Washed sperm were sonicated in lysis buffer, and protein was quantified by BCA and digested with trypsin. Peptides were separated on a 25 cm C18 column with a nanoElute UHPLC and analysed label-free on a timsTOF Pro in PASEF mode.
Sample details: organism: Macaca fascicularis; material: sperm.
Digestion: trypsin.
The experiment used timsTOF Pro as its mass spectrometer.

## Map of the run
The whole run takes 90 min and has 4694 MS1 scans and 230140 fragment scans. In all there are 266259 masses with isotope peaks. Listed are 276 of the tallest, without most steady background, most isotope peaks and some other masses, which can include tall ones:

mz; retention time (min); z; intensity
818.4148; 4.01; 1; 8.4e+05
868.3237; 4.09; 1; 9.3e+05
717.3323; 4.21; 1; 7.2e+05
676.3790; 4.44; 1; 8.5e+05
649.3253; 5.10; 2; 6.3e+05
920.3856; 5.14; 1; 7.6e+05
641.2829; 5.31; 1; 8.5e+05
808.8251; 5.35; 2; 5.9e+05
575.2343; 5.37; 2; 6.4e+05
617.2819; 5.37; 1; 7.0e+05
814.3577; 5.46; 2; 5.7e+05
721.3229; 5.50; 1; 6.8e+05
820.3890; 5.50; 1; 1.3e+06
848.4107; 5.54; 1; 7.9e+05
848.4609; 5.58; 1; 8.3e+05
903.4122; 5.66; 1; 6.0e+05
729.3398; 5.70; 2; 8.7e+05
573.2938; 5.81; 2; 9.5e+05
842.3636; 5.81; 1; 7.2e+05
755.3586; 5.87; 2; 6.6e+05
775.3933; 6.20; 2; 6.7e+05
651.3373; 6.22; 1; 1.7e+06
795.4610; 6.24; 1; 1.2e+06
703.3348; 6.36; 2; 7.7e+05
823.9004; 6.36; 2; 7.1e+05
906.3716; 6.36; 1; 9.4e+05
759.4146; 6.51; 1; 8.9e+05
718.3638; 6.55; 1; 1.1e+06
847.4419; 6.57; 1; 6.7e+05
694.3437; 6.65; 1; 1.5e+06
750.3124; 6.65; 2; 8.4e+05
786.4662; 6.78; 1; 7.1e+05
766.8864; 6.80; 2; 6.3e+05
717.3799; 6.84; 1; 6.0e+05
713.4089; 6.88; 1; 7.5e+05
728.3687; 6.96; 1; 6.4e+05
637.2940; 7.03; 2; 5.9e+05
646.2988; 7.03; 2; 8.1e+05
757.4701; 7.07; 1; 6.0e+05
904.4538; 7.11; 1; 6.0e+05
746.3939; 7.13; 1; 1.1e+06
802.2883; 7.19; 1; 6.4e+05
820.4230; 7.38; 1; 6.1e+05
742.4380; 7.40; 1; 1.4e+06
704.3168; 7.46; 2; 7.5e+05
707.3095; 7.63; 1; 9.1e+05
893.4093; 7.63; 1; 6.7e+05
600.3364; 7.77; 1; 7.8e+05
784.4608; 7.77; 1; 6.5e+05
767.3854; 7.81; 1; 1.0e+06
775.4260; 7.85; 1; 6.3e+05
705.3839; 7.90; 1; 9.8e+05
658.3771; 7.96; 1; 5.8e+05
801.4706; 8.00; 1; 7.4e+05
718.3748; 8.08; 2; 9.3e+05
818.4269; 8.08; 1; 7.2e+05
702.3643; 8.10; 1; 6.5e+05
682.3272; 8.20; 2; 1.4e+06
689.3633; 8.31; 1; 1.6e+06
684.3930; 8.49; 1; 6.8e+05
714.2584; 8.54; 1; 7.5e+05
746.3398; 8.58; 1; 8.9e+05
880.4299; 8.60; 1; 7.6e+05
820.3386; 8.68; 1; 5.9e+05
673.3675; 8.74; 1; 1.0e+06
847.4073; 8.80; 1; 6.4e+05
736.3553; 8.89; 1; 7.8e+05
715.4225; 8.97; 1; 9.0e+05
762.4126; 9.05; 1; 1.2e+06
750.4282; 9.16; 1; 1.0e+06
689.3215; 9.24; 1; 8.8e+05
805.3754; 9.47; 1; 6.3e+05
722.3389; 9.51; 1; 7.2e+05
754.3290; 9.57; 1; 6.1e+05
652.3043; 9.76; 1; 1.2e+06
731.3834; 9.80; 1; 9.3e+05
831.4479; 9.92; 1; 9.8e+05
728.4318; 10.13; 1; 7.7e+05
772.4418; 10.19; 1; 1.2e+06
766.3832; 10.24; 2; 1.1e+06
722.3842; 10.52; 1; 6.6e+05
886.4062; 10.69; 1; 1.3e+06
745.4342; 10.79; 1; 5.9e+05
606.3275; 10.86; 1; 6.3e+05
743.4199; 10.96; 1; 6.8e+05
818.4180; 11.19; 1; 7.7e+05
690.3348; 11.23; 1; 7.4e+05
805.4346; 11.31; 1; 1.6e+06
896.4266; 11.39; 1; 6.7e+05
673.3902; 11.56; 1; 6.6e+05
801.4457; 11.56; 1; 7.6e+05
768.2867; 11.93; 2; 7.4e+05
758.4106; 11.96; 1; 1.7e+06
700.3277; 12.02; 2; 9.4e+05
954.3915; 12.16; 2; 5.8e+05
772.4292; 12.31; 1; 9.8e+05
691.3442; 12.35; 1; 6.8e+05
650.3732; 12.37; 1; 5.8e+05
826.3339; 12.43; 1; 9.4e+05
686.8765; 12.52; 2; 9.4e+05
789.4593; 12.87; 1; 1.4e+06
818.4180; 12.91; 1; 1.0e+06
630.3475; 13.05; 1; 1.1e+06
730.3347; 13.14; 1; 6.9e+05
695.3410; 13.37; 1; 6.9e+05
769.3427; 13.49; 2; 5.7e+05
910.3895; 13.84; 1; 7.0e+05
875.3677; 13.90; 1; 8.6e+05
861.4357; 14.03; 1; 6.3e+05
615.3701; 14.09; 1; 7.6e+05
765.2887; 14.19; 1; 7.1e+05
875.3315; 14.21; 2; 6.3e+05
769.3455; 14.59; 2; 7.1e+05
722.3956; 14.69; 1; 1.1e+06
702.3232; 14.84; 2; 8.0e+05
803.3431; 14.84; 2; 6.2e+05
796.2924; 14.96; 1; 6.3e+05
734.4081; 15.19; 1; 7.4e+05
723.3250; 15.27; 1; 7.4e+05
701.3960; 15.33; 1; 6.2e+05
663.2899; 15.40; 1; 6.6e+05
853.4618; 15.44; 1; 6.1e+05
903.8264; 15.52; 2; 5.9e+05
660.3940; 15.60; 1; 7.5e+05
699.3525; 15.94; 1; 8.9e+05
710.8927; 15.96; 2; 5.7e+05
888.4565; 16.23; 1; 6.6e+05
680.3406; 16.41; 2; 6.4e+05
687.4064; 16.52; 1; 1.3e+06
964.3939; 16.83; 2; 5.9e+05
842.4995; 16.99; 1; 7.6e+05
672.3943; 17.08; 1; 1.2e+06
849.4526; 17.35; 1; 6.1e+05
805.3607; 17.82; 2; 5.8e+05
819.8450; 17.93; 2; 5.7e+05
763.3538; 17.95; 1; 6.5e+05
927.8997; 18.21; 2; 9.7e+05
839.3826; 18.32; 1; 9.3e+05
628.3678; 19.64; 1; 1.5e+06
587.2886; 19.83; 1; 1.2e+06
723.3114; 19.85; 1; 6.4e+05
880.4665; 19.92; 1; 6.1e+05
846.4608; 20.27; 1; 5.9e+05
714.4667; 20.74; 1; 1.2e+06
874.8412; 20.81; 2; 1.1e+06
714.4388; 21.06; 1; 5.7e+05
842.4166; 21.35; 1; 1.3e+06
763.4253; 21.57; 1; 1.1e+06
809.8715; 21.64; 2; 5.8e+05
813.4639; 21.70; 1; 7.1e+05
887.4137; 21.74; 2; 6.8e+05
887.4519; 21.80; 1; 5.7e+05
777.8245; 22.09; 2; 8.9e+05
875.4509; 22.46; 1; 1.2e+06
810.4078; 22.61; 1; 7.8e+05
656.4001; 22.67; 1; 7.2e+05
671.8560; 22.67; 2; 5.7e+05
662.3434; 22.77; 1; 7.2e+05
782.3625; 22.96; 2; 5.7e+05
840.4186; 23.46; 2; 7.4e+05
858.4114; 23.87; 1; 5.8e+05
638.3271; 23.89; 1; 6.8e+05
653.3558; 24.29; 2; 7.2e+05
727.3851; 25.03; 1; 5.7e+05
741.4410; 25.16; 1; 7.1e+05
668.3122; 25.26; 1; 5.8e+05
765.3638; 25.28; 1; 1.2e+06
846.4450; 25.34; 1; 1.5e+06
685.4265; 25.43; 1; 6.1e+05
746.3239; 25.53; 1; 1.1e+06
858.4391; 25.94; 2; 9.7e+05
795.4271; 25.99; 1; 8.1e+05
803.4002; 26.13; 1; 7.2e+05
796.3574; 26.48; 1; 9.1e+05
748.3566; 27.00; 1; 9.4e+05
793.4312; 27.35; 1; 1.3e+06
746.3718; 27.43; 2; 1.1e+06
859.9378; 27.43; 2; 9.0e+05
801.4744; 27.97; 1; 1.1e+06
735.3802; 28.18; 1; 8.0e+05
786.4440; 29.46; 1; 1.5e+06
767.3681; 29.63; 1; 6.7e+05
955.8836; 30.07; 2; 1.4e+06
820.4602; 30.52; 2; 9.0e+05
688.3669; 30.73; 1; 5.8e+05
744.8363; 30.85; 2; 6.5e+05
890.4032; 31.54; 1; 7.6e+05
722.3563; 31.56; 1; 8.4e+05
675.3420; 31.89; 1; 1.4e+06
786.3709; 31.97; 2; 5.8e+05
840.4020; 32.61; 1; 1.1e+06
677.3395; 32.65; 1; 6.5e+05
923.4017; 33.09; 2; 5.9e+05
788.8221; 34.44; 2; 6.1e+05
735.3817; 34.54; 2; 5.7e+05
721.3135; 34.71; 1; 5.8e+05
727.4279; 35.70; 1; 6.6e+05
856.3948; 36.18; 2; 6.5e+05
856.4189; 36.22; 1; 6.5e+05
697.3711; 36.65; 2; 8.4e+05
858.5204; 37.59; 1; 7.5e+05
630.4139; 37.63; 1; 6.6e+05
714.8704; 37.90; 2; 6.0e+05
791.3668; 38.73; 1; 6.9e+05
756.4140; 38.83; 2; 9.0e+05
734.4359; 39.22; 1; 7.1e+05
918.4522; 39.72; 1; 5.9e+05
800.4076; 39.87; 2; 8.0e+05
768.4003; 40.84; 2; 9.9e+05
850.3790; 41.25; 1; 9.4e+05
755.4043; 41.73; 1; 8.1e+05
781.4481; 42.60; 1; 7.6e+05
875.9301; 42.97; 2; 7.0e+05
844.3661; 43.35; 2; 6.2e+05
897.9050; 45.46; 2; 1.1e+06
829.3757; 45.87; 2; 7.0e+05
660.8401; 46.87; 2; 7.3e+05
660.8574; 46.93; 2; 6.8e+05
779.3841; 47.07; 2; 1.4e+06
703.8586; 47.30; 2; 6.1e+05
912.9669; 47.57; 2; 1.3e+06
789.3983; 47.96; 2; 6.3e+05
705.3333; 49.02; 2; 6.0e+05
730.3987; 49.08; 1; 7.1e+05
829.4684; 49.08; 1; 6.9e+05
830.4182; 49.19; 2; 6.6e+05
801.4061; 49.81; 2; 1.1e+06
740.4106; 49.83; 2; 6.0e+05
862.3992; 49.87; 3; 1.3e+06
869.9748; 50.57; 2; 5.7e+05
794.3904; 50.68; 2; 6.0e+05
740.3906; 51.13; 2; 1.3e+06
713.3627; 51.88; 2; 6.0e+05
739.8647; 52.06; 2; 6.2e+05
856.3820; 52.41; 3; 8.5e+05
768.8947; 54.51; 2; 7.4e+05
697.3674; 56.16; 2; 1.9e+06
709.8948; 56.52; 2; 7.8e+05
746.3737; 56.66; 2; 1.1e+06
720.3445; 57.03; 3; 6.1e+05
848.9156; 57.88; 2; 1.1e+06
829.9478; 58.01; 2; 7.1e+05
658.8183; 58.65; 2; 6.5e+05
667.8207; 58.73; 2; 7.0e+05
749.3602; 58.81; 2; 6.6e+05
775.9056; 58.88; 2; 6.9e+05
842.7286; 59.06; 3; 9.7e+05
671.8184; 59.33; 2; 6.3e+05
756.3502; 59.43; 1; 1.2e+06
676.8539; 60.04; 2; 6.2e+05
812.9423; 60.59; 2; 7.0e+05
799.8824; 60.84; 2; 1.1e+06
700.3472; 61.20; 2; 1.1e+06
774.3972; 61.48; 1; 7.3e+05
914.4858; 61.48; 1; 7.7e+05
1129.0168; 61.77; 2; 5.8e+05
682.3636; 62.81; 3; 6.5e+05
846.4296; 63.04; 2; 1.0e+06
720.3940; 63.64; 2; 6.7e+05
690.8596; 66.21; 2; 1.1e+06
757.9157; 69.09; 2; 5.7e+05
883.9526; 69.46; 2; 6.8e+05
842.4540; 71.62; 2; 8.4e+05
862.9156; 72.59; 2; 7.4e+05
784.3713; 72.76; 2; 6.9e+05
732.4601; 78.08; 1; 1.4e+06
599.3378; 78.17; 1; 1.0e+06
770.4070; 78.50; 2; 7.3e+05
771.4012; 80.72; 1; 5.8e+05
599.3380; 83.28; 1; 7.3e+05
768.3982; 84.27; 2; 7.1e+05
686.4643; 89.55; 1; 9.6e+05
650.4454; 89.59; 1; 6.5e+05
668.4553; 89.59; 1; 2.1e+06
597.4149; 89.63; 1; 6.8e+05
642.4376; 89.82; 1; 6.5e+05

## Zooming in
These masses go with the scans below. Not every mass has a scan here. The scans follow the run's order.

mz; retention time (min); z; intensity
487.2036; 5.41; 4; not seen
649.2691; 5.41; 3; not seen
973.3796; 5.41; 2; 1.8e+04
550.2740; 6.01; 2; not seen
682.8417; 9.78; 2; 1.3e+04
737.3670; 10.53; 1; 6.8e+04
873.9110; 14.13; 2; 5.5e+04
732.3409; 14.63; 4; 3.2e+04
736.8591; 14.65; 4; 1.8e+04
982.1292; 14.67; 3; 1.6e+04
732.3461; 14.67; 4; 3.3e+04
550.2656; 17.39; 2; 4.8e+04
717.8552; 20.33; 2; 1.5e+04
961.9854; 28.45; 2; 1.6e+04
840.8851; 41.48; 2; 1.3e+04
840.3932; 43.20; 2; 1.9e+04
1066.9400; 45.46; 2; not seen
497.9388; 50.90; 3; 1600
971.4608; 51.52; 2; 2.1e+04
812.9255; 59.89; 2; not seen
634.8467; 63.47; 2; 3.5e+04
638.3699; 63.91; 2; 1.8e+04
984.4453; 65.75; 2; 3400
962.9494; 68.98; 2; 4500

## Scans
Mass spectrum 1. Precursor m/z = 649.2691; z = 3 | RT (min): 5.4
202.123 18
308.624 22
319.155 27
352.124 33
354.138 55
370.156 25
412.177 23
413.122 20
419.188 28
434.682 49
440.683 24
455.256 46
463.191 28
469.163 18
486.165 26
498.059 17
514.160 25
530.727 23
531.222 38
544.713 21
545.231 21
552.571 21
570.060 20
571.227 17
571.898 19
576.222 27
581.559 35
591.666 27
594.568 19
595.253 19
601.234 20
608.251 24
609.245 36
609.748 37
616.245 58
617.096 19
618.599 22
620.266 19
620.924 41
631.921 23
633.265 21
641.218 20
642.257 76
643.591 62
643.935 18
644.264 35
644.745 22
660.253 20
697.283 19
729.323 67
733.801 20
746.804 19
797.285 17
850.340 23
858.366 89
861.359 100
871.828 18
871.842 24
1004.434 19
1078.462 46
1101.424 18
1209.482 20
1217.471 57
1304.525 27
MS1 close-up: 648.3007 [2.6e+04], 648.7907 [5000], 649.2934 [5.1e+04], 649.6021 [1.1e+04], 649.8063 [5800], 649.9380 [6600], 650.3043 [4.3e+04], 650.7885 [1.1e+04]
Peaks accounted for: y5 2+ (308.624); y3 (319.155); b3 (354.138); b6 2+ (370.156); int C[Carbamidomethyl]HD (413.122); b7 2+ (434.682); b8 2+ (463.191); b4 (514.160); y9-H2O 2+ (530.727); y9-NH3 2+ (531.222); b9 2+ (544.713); int PEGYE (576.222); y10-H2O 2+ (595.253); b10 2+ (609.245); b10 2+ 13C (609.748); y5 (616.245); b5 (642.257); parent-NH3 3+ (643.591); y11-NH3 2+ (644.264); y6 (729.323); b7-H2O (850.340); y7 (858.366); y14 2+ (861.359); b14 2+ (871.842); y9 (1078.462); b10 (1217.471); y11 (1304.525)
Call: SHEC[Carbamidomethyl]KPEGYEIC[Carbamidomethyl]HDGK (prob. 99%)

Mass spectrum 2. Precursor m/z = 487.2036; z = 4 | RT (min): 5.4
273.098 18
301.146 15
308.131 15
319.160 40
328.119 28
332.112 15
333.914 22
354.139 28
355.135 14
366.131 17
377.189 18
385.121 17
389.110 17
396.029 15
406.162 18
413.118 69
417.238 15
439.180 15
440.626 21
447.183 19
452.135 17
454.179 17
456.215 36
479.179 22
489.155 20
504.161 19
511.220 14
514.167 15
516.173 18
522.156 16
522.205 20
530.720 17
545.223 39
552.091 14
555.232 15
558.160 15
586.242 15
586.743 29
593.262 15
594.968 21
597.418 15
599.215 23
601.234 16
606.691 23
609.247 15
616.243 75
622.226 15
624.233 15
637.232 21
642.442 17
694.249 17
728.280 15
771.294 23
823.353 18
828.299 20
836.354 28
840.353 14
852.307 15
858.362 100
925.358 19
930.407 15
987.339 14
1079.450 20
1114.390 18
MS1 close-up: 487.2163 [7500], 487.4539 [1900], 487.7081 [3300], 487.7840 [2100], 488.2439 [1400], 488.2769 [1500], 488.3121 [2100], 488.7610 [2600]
The same neutral mass as scan 1, at another charge and at about the same time. Recurring here: that scan's b3, b4, b10 2+, y3, y5 and y7.
Peaks accounted for: y3-H2O (301.146); y3 (319.160); b3 (354.139); int C[Carbamidomethyl]HD (413.118); int PEGY (447.183); b8-H2O 2+ (454.179); y4 (456.215); y8 2+ (511.220); b4 (514.167); y9-H2O 2+ (530.720); int HEC[Carbamidomethyl]K (555.232); y5-NH3 (599.215); b10 2+ (609.247); y5 (616.243); y7-H2O (840.353); y7 (858.362); b8 (925.358)
Call: SHEC[Carbamidomethyl]KPEGYEIC[Carbamidomethyl]HDGK (prob. 99%)

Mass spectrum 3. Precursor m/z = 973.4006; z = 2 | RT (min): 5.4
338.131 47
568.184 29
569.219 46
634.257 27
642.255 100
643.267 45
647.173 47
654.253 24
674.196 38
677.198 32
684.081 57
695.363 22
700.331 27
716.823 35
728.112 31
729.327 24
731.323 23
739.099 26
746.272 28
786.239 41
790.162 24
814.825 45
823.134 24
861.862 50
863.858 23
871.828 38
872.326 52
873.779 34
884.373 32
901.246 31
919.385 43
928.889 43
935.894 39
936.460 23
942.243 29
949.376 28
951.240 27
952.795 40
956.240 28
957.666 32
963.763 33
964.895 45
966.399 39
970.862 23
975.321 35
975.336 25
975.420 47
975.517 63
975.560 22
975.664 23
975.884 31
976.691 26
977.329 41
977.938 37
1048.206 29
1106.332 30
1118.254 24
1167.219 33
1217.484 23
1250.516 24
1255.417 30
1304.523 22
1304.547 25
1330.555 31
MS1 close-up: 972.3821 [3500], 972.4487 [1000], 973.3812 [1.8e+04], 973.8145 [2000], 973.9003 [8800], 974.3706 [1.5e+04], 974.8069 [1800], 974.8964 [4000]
Same neutral mass as scan 1, at another charge and at about the same time. Shared peaks include scan 1's b5, b10, b14 2+, y6 and y11.
Peaks accounted for: b5 (642.255); y12 2+ (716.823); y6 (729.327); b14 2+ (871.828); b14 2+ 13C (872.326); parent-NH3 2+ (964.895); b10 (1217.484); y11 (1304.547); b11 (1330.555)
Call: SHEC[Carbamidomethyl]KPEGYEIC[Carbamidomethyl]HDGK (prob. 90%)

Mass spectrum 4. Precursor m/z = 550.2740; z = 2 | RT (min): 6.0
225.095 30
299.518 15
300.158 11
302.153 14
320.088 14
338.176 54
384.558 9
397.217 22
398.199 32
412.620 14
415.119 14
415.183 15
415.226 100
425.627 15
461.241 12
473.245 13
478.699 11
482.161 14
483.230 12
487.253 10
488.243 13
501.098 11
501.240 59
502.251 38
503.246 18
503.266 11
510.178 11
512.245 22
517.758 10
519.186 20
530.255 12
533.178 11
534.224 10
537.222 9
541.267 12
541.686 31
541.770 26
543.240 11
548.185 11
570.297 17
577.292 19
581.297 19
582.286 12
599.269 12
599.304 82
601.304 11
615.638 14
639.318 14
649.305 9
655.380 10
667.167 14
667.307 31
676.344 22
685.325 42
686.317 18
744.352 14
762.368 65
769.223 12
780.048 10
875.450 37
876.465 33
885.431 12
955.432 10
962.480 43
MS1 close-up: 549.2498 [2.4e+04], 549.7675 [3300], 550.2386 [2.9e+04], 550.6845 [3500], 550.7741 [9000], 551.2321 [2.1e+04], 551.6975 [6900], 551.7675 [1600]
Peaks accounted for: b2 (225.095); y6 2+ (300.158); b3 (338.176); y4-H2O (397.217); y4-NH3 (398.199); y4 (415.226); a4 (473.245); b4-H2O (483.230); b4 (501.240); y5 (502.251); parent-H2O 2+ (541.267); parent-NH3 2+ (541.770); y6-H2O (581.297); y6-NH3 (582.286); y6 (599.304); b6-H2O (667.307); b6 (685.325); y7-H2O (744.352); y7 (762.368); y8 (875.450); y9 (962.480)
Call: HSIYPSPGNK (prob. 99%)

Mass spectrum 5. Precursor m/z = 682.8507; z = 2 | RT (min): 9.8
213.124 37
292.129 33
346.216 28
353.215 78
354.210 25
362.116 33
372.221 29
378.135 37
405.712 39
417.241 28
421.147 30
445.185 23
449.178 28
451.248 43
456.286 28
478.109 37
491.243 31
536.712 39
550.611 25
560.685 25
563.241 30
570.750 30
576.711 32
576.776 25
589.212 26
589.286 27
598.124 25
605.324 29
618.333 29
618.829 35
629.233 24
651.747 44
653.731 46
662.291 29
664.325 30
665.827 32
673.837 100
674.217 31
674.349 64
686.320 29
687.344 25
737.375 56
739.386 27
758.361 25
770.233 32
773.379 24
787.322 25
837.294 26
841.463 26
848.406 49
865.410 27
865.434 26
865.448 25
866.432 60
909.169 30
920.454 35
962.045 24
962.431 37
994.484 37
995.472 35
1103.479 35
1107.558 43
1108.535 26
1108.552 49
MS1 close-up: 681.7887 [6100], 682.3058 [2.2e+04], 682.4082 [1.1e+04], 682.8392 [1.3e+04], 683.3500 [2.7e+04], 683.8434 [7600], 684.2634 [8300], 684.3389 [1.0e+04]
Peaks accounted for: b3-H2O (353.215); y10 2+ (618.333); y10 2+ 13C (618.829); parent-NH3 2+ (674.349); y6 (737.375); b6-H2O (773.379); y7-NH3 (848.406); y7 (865.448); y8 (994.484); y9 (1107.558); y9 13C (1108.552)
Call: EKIEQYQEGLK (prob. 99%)

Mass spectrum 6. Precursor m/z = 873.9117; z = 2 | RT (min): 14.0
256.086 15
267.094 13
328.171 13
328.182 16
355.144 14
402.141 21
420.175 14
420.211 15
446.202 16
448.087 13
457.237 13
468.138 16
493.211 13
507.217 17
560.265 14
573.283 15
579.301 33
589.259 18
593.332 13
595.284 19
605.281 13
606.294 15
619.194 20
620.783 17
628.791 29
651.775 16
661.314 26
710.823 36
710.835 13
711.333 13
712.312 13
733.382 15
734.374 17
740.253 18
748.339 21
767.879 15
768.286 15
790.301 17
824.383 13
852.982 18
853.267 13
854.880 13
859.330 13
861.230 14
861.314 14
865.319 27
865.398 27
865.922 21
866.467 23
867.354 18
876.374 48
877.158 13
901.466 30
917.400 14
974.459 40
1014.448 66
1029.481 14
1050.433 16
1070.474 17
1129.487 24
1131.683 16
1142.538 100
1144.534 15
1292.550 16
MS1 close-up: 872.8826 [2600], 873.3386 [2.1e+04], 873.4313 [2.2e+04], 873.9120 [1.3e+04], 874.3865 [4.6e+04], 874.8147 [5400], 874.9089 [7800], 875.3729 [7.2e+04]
Peaks accounted for: no ion series assigned
Call: no peptide assigned

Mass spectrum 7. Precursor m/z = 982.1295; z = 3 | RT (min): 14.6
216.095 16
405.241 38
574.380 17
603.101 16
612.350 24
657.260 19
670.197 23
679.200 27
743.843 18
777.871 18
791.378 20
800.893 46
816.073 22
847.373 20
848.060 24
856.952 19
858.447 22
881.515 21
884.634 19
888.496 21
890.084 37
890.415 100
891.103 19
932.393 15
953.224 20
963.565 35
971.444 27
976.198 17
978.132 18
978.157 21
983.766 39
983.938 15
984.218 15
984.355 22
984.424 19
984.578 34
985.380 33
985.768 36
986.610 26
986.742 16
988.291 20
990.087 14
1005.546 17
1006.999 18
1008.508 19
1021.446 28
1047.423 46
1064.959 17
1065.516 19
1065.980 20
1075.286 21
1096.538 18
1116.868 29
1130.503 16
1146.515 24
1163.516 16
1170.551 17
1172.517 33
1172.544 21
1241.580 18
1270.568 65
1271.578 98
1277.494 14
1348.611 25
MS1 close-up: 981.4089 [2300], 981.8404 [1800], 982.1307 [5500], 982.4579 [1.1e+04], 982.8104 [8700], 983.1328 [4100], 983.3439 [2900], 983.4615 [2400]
Peaks accounted for: b3 (405.241); b15-NH3 2+ (791.378); y25 3+ (890.084); y25 3+ 13C (890.415); y8 (932.393); b19 2+ (1006.999); y9 (1047.423); y20 2+ (1064.959); y10 (1146.515); y22-H2O 2+ (1163.516); y22 2+ (1172.517); b22 2+ (1172.544); y24 2+ (1270.568)
Call: IYKPVSQAGSQQSSHLSVDDSENPSQR (prob. 90%)

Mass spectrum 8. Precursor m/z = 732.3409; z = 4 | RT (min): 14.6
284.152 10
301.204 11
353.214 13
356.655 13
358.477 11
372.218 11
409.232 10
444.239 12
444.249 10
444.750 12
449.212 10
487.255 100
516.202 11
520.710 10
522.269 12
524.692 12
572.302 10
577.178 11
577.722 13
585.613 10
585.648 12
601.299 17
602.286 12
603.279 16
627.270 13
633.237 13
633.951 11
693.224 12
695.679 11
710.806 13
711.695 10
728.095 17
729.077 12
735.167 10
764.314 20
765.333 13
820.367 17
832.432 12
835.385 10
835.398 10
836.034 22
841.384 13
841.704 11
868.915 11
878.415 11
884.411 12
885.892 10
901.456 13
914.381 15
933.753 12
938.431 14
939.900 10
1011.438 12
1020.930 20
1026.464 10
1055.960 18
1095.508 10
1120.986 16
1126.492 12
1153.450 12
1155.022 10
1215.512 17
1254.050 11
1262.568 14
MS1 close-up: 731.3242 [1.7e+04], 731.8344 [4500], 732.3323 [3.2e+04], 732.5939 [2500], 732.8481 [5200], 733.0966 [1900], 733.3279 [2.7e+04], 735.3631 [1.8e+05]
Peaks accounted for: b8 2+ (444.249); y4 (487.255); y5 (601.299); parent-NH3 4+ (728.095); y15 2+ (820.367); y24 3+ (841.384); y8 (914.381); y26 3+ (938.431); y17-NH3 2+ (939.900); y19-H2O 2+ (1011.438); y20 2+ (1055.960); b22-NH3 2+ (1155.022); y11 (1215.512)
Call: IYKPVSQAGSQQSSHLSVDDS[Dehydrated]ENPSQR (prob. 15%); IYKPVSQAGSQQSSHLSVDD[Dehydrated]SENPSQR (prob. 15%); IYKPVSQAGSQQSSHLSVDDSE[Dehydrated]NPSQR (prob. 10%)
Same sequence; the site is what is uncertain.

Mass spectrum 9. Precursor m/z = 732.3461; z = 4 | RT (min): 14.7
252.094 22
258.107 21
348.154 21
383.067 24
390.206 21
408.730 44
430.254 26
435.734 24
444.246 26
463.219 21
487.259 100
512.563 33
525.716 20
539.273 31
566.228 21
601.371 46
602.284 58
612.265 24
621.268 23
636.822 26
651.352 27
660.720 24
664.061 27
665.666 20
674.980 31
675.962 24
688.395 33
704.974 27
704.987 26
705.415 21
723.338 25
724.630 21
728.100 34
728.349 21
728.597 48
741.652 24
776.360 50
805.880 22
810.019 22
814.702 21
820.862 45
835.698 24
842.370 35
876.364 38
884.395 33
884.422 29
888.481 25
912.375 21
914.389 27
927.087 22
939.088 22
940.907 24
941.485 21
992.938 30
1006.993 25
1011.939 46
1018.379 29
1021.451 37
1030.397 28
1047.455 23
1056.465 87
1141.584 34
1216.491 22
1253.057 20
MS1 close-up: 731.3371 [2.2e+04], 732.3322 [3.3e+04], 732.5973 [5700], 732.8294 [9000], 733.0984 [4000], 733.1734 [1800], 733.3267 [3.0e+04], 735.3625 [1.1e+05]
Peaks accounted for: y3 (390.206); b7 2+ (408.730); b8-NH3 2+ (435.734); b8 2+ (444.246); y4 (487.259); b5 (601.371); b6 (688.395); parent-NH3 4+ (728.100); parent-NH3 4+ 13C (728.349); parent-NH3 4+ 13C2 (728.597); y16 2+ (884.395); y8 (914.389); b19 2+ (1006.993); y19-NH3 2+ (1011.939); y20-NH3 2+ (1047.455); b11-H2O (1141.584); y24-NH3 2+ (1253.057)
Call: IYKPVSQAGSQQSSHLSVDDS[Dehydrated]ENPSQR (prob. 10%); IYKPVSQAGSQQSSHLSVDD[Dehydrated]SENPSQR (prob. 10%); IYKPVSQAGSQQSSHLSVDDSE[Dehydrated]NPSQR (prob. 10%)
Same sequence; the site is what is uncertain.

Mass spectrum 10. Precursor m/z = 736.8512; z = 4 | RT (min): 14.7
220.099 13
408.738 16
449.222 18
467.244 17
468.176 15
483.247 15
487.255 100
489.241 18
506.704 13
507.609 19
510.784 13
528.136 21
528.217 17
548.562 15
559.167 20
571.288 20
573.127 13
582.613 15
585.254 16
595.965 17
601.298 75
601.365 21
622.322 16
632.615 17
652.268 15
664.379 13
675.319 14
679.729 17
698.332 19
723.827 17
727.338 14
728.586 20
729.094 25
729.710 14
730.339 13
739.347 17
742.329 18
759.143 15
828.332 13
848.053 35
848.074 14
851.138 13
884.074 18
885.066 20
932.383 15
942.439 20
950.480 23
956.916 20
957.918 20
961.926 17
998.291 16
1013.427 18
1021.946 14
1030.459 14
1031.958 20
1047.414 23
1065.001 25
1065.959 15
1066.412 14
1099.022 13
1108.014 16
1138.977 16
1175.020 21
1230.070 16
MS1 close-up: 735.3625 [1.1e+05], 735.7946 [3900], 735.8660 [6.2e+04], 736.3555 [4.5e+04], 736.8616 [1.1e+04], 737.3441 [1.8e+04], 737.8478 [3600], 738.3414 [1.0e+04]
Peaks accounted for: int PVSQA (483.247); y4 (487.255); b16 3+ (571.288); y5 (601.298); b5 (601.365); y6 (730.339); y13 2+ (742.329); y8 (932.383); y9 (1047.414); b21-H2O 2+ (1099.022); b21 2+ (1108.014)
Call: IYKPVSQAGSQQSSHLSVDDSENPSQR (prob. 90%)

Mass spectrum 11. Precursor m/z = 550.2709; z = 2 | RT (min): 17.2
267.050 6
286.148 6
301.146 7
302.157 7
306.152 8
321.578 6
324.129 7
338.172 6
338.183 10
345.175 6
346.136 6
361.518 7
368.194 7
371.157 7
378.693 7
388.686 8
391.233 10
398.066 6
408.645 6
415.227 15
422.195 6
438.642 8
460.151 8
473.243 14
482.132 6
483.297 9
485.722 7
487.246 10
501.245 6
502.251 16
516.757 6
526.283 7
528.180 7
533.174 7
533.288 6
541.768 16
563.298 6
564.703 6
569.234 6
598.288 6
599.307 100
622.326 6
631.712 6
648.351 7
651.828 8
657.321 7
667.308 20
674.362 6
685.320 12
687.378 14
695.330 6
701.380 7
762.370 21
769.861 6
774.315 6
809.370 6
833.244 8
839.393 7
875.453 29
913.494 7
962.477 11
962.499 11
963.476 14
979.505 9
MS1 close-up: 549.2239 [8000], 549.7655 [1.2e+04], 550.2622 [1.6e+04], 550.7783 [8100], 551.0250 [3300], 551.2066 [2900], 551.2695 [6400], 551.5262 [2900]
The same precursor as scan 4, but 11 min later. Shared peaks include that scan's b4, b6, y4, y5, y6, y7, y8 and y9.
Peaks accounted for: y3-NH3 (301.146); b3 (338.183); y4 (415.227); y9-NH3 2+ (473.243); b4 (501.245); y5 (502.251); parent-NH3 2+ (541.768); b5 (598.288); y6 (599.307); b6-H2O (667.308); b6 (685.320); y7 (762.370); b8 (839.393); y8 (875.453); y9 (962.499)
Call: HSIYPSPGNK (prob. 99%)

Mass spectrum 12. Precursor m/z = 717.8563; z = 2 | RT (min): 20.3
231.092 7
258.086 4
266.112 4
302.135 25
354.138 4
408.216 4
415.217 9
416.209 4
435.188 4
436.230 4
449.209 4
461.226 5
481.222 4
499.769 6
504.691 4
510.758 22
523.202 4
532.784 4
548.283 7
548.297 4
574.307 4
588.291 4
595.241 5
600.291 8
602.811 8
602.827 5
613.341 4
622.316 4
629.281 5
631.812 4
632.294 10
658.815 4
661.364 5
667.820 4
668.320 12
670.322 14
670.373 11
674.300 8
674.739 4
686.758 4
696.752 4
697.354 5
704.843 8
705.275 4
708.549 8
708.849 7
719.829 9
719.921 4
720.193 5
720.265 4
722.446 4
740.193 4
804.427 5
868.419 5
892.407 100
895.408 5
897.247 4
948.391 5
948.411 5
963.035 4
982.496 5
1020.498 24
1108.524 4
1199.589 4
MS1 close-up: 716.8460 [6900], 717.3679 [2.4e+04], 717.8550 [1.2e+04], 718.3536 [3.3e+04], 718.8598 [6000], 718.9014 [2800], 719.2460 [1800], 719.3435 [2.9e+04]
Peaks accounted for: b2 (231.092); b3 (302.135); b4 (415.217); int PYSS (435.188); y9 2+ (510.758); y11 2+ (602.827); y6 (632.294); y12-NH3 2+ (658.815); parent-H2O 2+ (708.849); y8 (892.407); y9 (1020.498)
Call: TEALKPYSSEGPR (prob. 75%)

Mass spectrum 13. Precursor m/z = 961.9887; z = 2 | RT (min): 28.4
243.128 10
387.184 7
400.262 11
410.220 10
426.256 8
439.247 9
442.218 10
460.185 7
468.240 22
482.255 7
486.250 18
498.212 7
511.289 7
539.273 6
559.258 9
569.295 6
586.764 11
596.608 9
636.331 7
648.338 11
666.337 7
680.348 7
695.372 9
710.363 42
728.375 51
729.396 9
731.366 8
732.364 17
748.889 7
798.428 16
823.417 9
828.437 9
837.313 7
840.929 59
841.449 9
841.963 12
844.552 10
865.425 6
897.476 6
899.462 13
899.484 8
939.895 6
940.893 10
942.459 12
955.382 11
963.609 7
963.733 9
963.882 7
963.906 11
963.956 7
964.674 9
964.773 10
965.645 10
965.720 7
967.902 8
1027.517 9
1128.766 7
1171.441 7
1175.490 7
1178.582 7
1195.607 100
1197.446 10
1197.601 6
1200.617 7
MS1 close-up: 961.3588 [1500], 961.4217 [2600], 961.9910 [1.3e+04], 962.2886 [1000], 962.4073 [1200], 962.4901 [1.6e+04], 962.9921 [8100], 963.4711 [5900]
Peaks accounted for: b2 (243.128); int PSTT (387.184); y3 (400.262); int PSTTV (486.250); b7-H2O (710.363); b7 (728.375); y13 2+ (748.889); y15 2+ (840.929); y7 (899.462); y8 (1027.517); y10-NH3 (1178.582); y10 (1195.607)
Call: IEPSTTVPAQTPWDKPR (prob. 90%)

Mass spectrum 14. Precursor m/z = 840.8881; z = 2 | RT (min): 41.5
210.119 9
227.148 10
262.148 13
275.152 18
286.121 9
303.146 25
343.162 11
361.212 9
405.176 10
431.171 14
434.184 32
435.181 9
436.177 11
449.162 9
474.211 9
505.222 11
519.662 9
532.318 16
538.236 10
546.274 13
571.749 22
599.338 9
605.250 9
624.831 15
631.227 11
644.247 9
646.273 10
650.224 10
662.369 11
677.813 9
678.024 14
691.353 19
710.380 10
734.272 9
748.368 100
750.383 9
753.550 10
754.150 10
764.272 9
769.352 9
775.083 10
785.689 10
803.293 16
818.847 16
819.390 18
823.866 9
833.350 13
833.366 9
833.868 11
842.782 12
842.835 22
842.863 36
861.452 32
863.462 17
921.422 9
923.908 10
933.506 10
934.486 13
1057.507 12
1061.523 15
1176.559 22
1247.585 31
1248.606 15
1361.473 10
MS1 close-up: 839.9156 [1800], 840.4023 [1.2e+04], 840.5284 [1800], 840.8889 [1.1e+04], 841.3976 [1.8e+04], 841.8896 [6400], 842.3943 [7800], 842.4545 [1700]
Peaks accounted for: y2 (262.148); a2 (275.152); b2-NH3 (286.121); b2 (303.146); y3 (361.212); b3 (434.184); b4 (505.222); y6 (691.353); y7 (748.368); b7-NH3 (803.293); y8 (861.452); y10 (1061.523); y11 (1176.559); y12 (1247.585)
Call: K[Carbamyl]MMADEALGC[Carbamidomethyl]GLVSR (prob. 85%)

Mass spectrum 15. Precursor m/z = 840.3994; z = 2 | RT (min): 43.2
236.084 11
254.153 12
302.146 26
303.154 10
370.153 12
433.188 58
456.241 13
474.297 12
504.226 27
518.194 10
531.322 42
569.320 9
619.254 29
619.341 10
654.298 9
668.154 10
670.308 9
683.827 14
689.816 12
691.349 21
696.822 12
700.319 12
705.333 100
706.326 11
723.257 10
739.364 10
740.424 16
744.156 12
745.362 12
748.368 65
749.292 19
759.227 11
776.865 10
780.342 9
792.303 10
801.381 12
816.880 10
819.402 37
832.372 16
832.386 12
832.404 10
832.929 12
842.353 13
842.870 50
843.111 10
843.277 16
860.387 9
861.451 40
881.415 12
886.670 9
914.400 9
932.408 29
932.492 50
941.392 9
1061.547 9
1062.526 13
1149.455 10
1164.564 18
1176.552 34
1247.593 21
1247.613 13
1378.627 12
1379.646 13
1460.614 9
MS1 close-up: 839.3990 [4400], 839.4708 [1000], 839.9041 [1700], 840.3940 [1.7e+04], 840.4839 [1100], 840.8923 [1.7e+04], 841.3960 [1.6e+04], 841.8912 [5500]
Compared with scan 14, the neutral mass is about 0.98 Da lighter. The peaks in common include that scan's y6, y7, y8, y11 and y12.
Peaks accounted for: b2 (302.146); b3 (433.188); y4 (474.297); b4 (504.226); y5 (531.322); b5 (619.254); y13 2+ (689.816); y6 (691.349); y7 (748.368); y8 (861.451); b8-H2O (914.400); b8 (932.408); y9 (932.492); b10 (1149.455); y11 (1176.552); y12 (1247.593); y13 (1378.627)
Call: [Delta:H(2)C(2)]-KM[Oxidation]MADEALGC[Carbamidomethyl]GLVSR (prob. 65%)

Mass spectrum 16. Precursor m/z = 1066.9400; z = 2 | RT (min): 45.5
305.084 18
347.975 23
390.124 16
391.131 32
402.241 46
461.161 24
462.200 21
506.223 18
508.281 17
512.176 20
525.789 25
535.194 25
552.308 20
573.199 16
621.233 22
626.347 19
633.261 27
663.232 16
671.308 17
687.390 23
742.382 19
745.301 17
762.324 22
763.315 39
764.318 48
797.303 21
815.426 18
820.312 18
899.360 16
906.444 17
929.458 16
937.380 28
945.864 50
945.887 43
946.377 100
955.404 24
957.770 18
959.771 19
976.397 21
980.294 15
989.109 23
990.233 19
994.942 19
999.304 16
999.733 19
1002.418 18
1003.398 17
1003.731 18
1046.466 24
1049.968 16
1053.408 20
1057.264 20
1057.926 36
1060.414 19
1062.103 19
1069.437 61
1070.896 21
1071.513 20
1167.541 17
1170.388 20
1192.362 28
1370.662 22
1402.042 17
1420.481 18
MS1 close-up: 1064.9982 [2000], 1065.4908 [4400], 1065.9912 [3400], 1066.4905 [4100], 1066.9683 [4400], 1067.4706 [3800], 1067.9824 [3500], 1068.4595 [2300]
Peaks accounted for: y4 (552.308); b8-NH3 (899.360); y15-NH3 2+ (937.380); y15 2+ (945.887); y7 (955.404); y16 2+ (1002.418); parent-H2O 2+ (1057.926)
Call: ELPNSC[Carbamidomethyl]NTDFDC[Carbamidomethyl]QEYLK (prob. 60%)

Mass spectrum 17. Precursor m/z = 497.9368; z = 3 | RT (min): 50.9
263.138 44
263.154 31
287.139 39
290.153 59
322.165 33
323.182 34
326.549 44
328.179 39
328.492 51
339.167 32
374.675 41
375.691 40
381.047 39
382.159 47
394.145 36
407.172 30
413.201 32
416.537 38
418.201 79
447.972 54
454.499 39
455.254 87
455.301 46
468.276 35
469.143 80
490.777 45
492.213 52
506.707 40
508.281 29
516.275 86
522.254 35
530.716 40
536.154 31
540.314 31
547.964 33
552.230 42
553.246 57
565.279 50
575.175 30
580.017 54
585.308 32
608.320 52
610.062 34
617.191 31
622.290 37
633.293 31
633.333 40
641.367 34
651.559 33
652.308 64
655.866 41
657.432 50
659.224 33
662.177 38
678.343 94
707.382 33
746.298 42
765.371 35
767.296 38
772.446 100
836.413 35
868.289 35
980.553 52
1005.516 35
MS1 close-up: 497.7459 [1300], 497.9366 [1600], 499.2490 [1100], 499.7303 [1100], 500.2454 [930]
Peaks accounted for: b4 (413.201); b8 2+ (418.201); y9 2+ (455.254); y10 2+ (490.777); y11 2+ (540.314); y7 (657.432); y8 (772.446); y10 (980.553)
Call: SPVEVAHDVLAAVGK (prob. 90%)

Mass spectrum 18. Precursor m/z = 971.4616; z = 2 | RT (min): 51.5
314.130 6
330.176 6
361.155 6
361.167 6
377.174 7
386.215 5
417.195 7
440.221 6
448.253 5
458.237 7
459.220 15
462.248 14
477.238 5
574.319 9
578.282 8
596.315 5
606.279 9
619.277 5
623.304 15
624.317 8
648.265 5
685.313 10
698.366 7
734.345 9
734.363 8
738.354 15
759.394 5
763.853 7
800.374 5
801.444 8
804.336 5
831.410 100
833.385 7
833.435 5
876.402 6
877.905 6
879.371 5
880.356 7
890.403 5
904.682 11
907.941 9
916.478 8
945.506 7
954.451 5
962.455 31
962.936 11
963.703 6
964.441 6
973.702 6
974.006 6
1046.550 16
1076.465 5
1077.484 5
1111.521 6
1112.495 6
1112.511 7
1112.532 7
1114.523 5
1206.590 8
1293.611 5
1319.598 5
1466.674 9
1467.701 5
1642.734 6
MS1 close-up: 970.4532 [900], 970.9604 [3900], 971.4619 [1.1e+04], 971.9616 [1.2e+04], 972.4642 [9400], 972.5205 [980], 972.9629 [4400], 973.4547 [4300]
Peaks accounted for: b3 (377.174); b4-H2O (458.237); b4-NH3 (459.220); y4 (462.248); b5-NH3 (606.279); b5 (623.304); y7 (734.363); y8 (831.410); b7-H2O (879.371); b7-NH3 (880.356); parent-H2O 2+ (962.455); parent-NH3 2+ (962.936); b9 (1111.521); b9 13C (1112.532); y12 (1319.598); y13 (1466.674)
Call: QFTVFNC[Carbamidomethyl]TLPSNASIDK (prob. 90%)

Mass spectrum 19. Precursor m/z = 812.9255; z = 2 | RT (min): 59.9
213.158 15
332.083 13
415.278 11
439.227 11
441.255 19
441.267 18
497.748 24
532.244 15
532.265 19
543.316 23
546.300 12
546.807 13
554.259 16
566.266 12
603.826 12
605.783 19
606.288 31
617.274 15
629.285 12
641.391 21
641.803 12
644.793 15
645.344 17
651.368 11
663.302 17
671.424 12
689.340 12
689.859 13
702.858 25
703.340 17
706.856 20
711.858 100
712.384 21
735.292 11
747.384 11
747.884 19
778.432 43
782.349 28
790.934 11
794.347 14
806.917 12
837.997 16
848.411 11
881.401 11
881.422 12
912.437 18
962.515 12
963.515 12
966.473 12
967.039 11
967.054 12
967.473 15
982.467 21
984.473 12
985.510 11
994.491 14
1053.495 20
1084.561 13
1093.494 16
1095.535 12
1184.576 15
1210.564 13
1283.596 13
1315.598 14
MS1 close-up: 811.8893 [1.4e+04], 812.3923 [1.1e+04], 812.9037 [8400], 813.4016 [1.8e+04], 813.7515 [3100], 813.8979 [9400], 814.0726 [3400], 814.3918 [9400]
Peaks accounted for: b2 (213.158); b4 (441.267); b11 2+ (603.826); b6 (641.391); b12-H2O 2+ (645.344); b13-H2O 2+ (702.858); y13 2+ (706.856); b13 2+ (711.858); b14 2+ (747.384); b14 2+ 13C (747.884); b7 (778.432); b9 (962.515); b9 13C (963.515); y9-H2O (966.473); y9 (984.473); y11 (1184.576)
Call: VLVETVHPSMLTDAL (prob. 99%)

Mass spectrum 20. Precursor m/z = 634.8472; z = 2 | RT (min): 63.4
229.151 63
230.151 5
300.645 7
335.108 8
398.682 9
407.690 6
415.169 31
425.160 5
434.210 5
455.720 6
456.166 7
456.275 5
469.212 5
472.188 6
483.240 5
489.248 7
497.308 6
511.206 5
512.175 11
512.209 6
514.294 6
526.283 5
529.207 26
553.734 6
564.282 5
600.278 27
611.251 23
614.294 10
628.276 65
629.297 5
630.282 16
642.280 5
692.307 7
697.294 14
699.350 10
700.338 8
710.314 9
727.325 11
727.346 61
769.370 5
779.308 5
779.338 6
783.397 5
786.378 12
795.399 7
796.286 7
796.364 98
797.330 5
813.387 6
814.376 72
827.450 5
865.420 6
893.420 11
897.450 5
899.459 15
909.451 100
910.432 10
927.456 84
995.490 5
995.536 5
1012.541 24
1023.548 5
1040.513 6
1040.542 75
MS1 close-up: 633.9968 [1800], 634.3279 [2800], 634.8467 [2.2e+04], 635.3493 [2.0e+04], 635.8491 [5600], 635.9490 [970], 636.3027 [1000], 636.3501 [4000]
Peaks accounted for: y2 (229.151); b8-H2O 2+ (398.682); b8 2+ (407.690); b3 (415.169); b9-NH3 2+ (455.720); b4 (472.188); b5-H2O (511.206); b5-NH3 (512.175); b5 (529.207); a6 (600.278); b6-NH3 (611.251); b6 (628.276); a7 (699.350); b7-NH3 (710.314); b7 (727.346); a8 (786.378); b8-H2O (796.364); b8 (814.376); a9 (899.459); b9-H2O (909.451); b9-NH3 (910.432); b9 (927.456); a10 (1012.541); b10 (1040.542)
Call: NHYGGVVSLIPL (prob. 50%); NHYGGVVSLIPI (prob. 50%)
I/L variants: identical fragment masses.

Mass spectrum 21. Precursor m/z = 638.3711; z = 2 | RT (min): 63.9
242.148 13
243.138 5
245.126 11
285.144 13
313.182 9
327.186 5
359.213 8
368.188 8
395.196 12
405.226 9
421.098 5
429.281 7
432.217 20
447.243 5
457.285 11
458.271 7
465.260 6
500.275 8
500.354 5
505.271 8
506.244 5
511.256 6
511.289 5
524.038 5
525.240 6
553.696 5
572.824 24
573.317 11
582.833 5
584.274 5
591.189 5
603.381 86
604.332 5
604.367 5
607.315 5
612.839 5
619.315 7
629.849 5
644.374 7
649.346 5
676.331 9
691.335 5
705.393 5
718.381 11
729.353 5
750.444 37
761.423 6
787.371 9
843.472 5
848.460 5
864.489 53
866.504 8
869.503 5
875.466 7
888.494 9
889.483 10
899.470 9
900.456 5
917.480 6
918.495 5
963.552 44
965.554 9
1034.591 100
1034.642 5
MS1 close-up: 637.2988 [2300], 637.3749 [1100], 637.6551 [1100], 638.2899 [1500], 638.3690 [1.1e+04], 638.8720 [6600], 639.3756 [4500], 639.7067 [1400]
Peaks accounted for: b2 (242.148); int FP (245.126); b3 (313.182); int AVNF (432.217); y10-NH3 2+ (573.317); y5 (603.381); parent-NH3 2+ (629.849); y6 (750.444); y7 (864.489); a8 (889.483); b8-H2O (899.470); b8-NH3 (900.456); b8 (917.480); y8 (963.552); y9 (1034.591)
Call: LQAVNFPFLVK (prob. 99%)

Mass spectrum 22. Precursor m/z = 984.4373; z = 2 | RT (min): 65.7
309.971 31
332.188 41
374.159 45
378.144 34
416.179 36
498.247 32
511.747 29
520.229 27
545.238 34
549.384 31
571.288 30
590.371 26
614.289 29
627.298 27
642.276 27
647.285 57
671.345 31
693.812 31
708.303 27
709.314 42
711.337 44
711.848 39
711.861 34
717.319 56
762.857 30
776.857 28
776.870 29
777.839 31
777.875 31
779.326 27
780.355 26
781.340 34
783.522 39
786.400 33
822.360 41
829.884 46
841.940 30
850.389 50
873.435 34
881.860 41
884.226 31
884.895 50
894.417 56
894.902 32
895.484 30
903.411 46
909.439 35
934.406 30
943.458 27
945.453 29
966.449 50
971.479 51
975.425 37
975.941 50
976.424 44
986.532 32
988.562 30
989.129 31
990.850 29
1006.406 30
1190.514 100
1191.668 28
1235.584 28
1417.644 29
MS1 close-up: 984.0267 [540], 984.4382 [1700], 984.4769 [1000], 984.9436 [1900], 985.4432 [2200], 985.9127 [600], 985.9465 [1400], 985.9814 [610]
Peaks accounted for: y3 (416.179); y11-H2O 2+ (647.285); b13 2+ (711.337); y6 (717.319); b14 2+ (776.870); b15 2+ (850.389); b16-H2O 2+ (884.895); parent-H2O 2+ (975.425); parent-NH3 2+ (975.941)
Call: TPGTWNHITDQIGMFSY (prob. 35%)

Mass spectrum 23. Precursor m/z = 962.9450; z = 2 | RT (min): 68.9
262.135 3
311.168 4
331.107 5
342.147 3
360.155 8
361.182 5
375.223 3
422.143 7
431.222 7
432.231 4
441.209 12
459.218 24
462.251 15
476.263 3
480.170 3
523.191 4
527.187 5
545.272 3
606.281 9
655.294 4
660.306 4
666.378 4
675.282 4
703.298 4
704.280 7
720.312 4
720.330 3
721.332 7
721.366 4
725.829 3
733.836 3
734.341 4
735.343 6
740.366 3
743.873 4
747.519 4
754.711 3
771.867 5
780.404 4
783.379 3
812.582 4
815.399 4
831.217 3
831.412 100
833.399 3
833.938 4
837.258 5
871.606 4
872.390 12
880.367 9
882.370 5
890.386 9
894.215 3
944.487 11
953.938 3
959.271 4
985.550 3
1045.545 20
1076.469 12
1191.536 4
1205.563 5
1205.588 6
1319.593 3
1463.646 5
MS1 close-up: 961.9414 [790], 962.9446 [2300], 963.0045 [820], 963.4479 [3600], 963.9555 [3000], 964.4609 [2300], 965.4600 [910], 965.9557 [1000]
Compared with scan 18, the neutral mass is about 17.03 Da lighter. The peaks in common include that scan's y4, y8 and y12. Moved by the same mass: that scan's b5 to 606.281.
Peaks accounted for: y2 (262.135); b3-H2O (342.147); b3 (360.155); int VFN (361.182); y3 (375.223); int FNC[Carbamidomethyl] (422.143); a4 (431.222); b4-H2O (441.209); b4 (459.218); y4 (462.251); int FNC[Carbamidomethyl]T (523.191); b5 (606.281); y12 2+ (660.306); b6-NH3 (703.298); b6 (720.330); y13 2+ (733.836); y13 2+ 13C (734.341); y14 2+ (783.379); y8 (831.412); b7 (880.367); y9 (944.487); parent-H2O 2+ (953.938); y10 (1045.545); b9-H2O (1076.469); b10 (1191.536); y11 (1205.588); y12 (1319.593); b13 (1463.646)
Call: [Gln->pyro-Glu]-QFTVFNC[Carbamidomethyl]TLPSNASIDK (prob. 99%)

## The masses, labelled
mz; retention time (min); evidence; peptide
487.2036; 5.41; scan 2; SHEC[Carbamidomethyl]KPEGYEIC[Carbamidomethyl]HDGK
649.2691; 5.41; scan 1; SHEC[Carbamidomethyl]KPEGYEIC[Carbamidomethyl]HDGK
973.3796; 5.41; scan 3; SHEC[Carbamidomethyl]KPEGYEIC[Carbamidomethyl]HDGK
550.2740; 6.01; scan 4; HSIYPSPGNK
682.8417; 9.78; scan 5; EKIEQYQEGLK
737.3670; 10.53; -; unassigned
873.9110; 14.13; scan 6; unassigned
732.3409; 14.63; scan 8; IYKPVSQAGSQQSSHLSVDDS[Dehydrated]ENPSQR (only a guess)
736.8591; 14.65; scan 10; IYKPVSQAGSQQSSHLSVDDSENPSQR
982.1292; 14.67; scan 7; IYKPVSQAGSQQSSHLSVDDSENPSQR
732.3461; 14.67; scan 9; IYKPVSQAGSQQSSHLSVDDS[Dehydrated]ENPSQR (only a guess)
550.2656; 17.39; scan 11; HSIYPSPGNK
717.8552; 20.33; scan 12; TEALKPYSSEGPR (uncertain)
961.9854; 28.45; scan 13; IEPSTTVPAQTPWDKPR
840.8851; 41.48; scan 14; K[Carbamyl]MMADEALGC[Carbamidomethyl]GLVSR
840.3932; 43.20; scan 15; [Delta:H(2)C(2)]-KM[Oxidation]MADEALGC[Carbamidomethyl]GLVSR (uncertain)
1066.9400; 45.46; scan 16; ELPNSC[Carbamidomethyl]NTDFDC[Carbamidomethyl]QEYLK (uncertain)
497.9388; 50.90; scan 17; SPVEVAHDVLAAVGK
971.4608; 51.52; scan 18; QFTVFNC[Carbamidomethyl]TLPSNASIDK
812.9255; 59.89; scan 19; VLVETVHPSMLTDAL
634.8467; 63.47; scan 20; NHYGGVVSLIPL (I or L uncertain)
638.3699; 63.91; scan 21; LQAVNFPFLVK
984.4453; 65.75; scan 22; TPGTWNHITDQIGMFSY (only a guess)
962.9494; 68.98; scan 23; [Gln->pyro-Glu]-QFTVFNC[Carbamidomethyl]TLPSNASIDK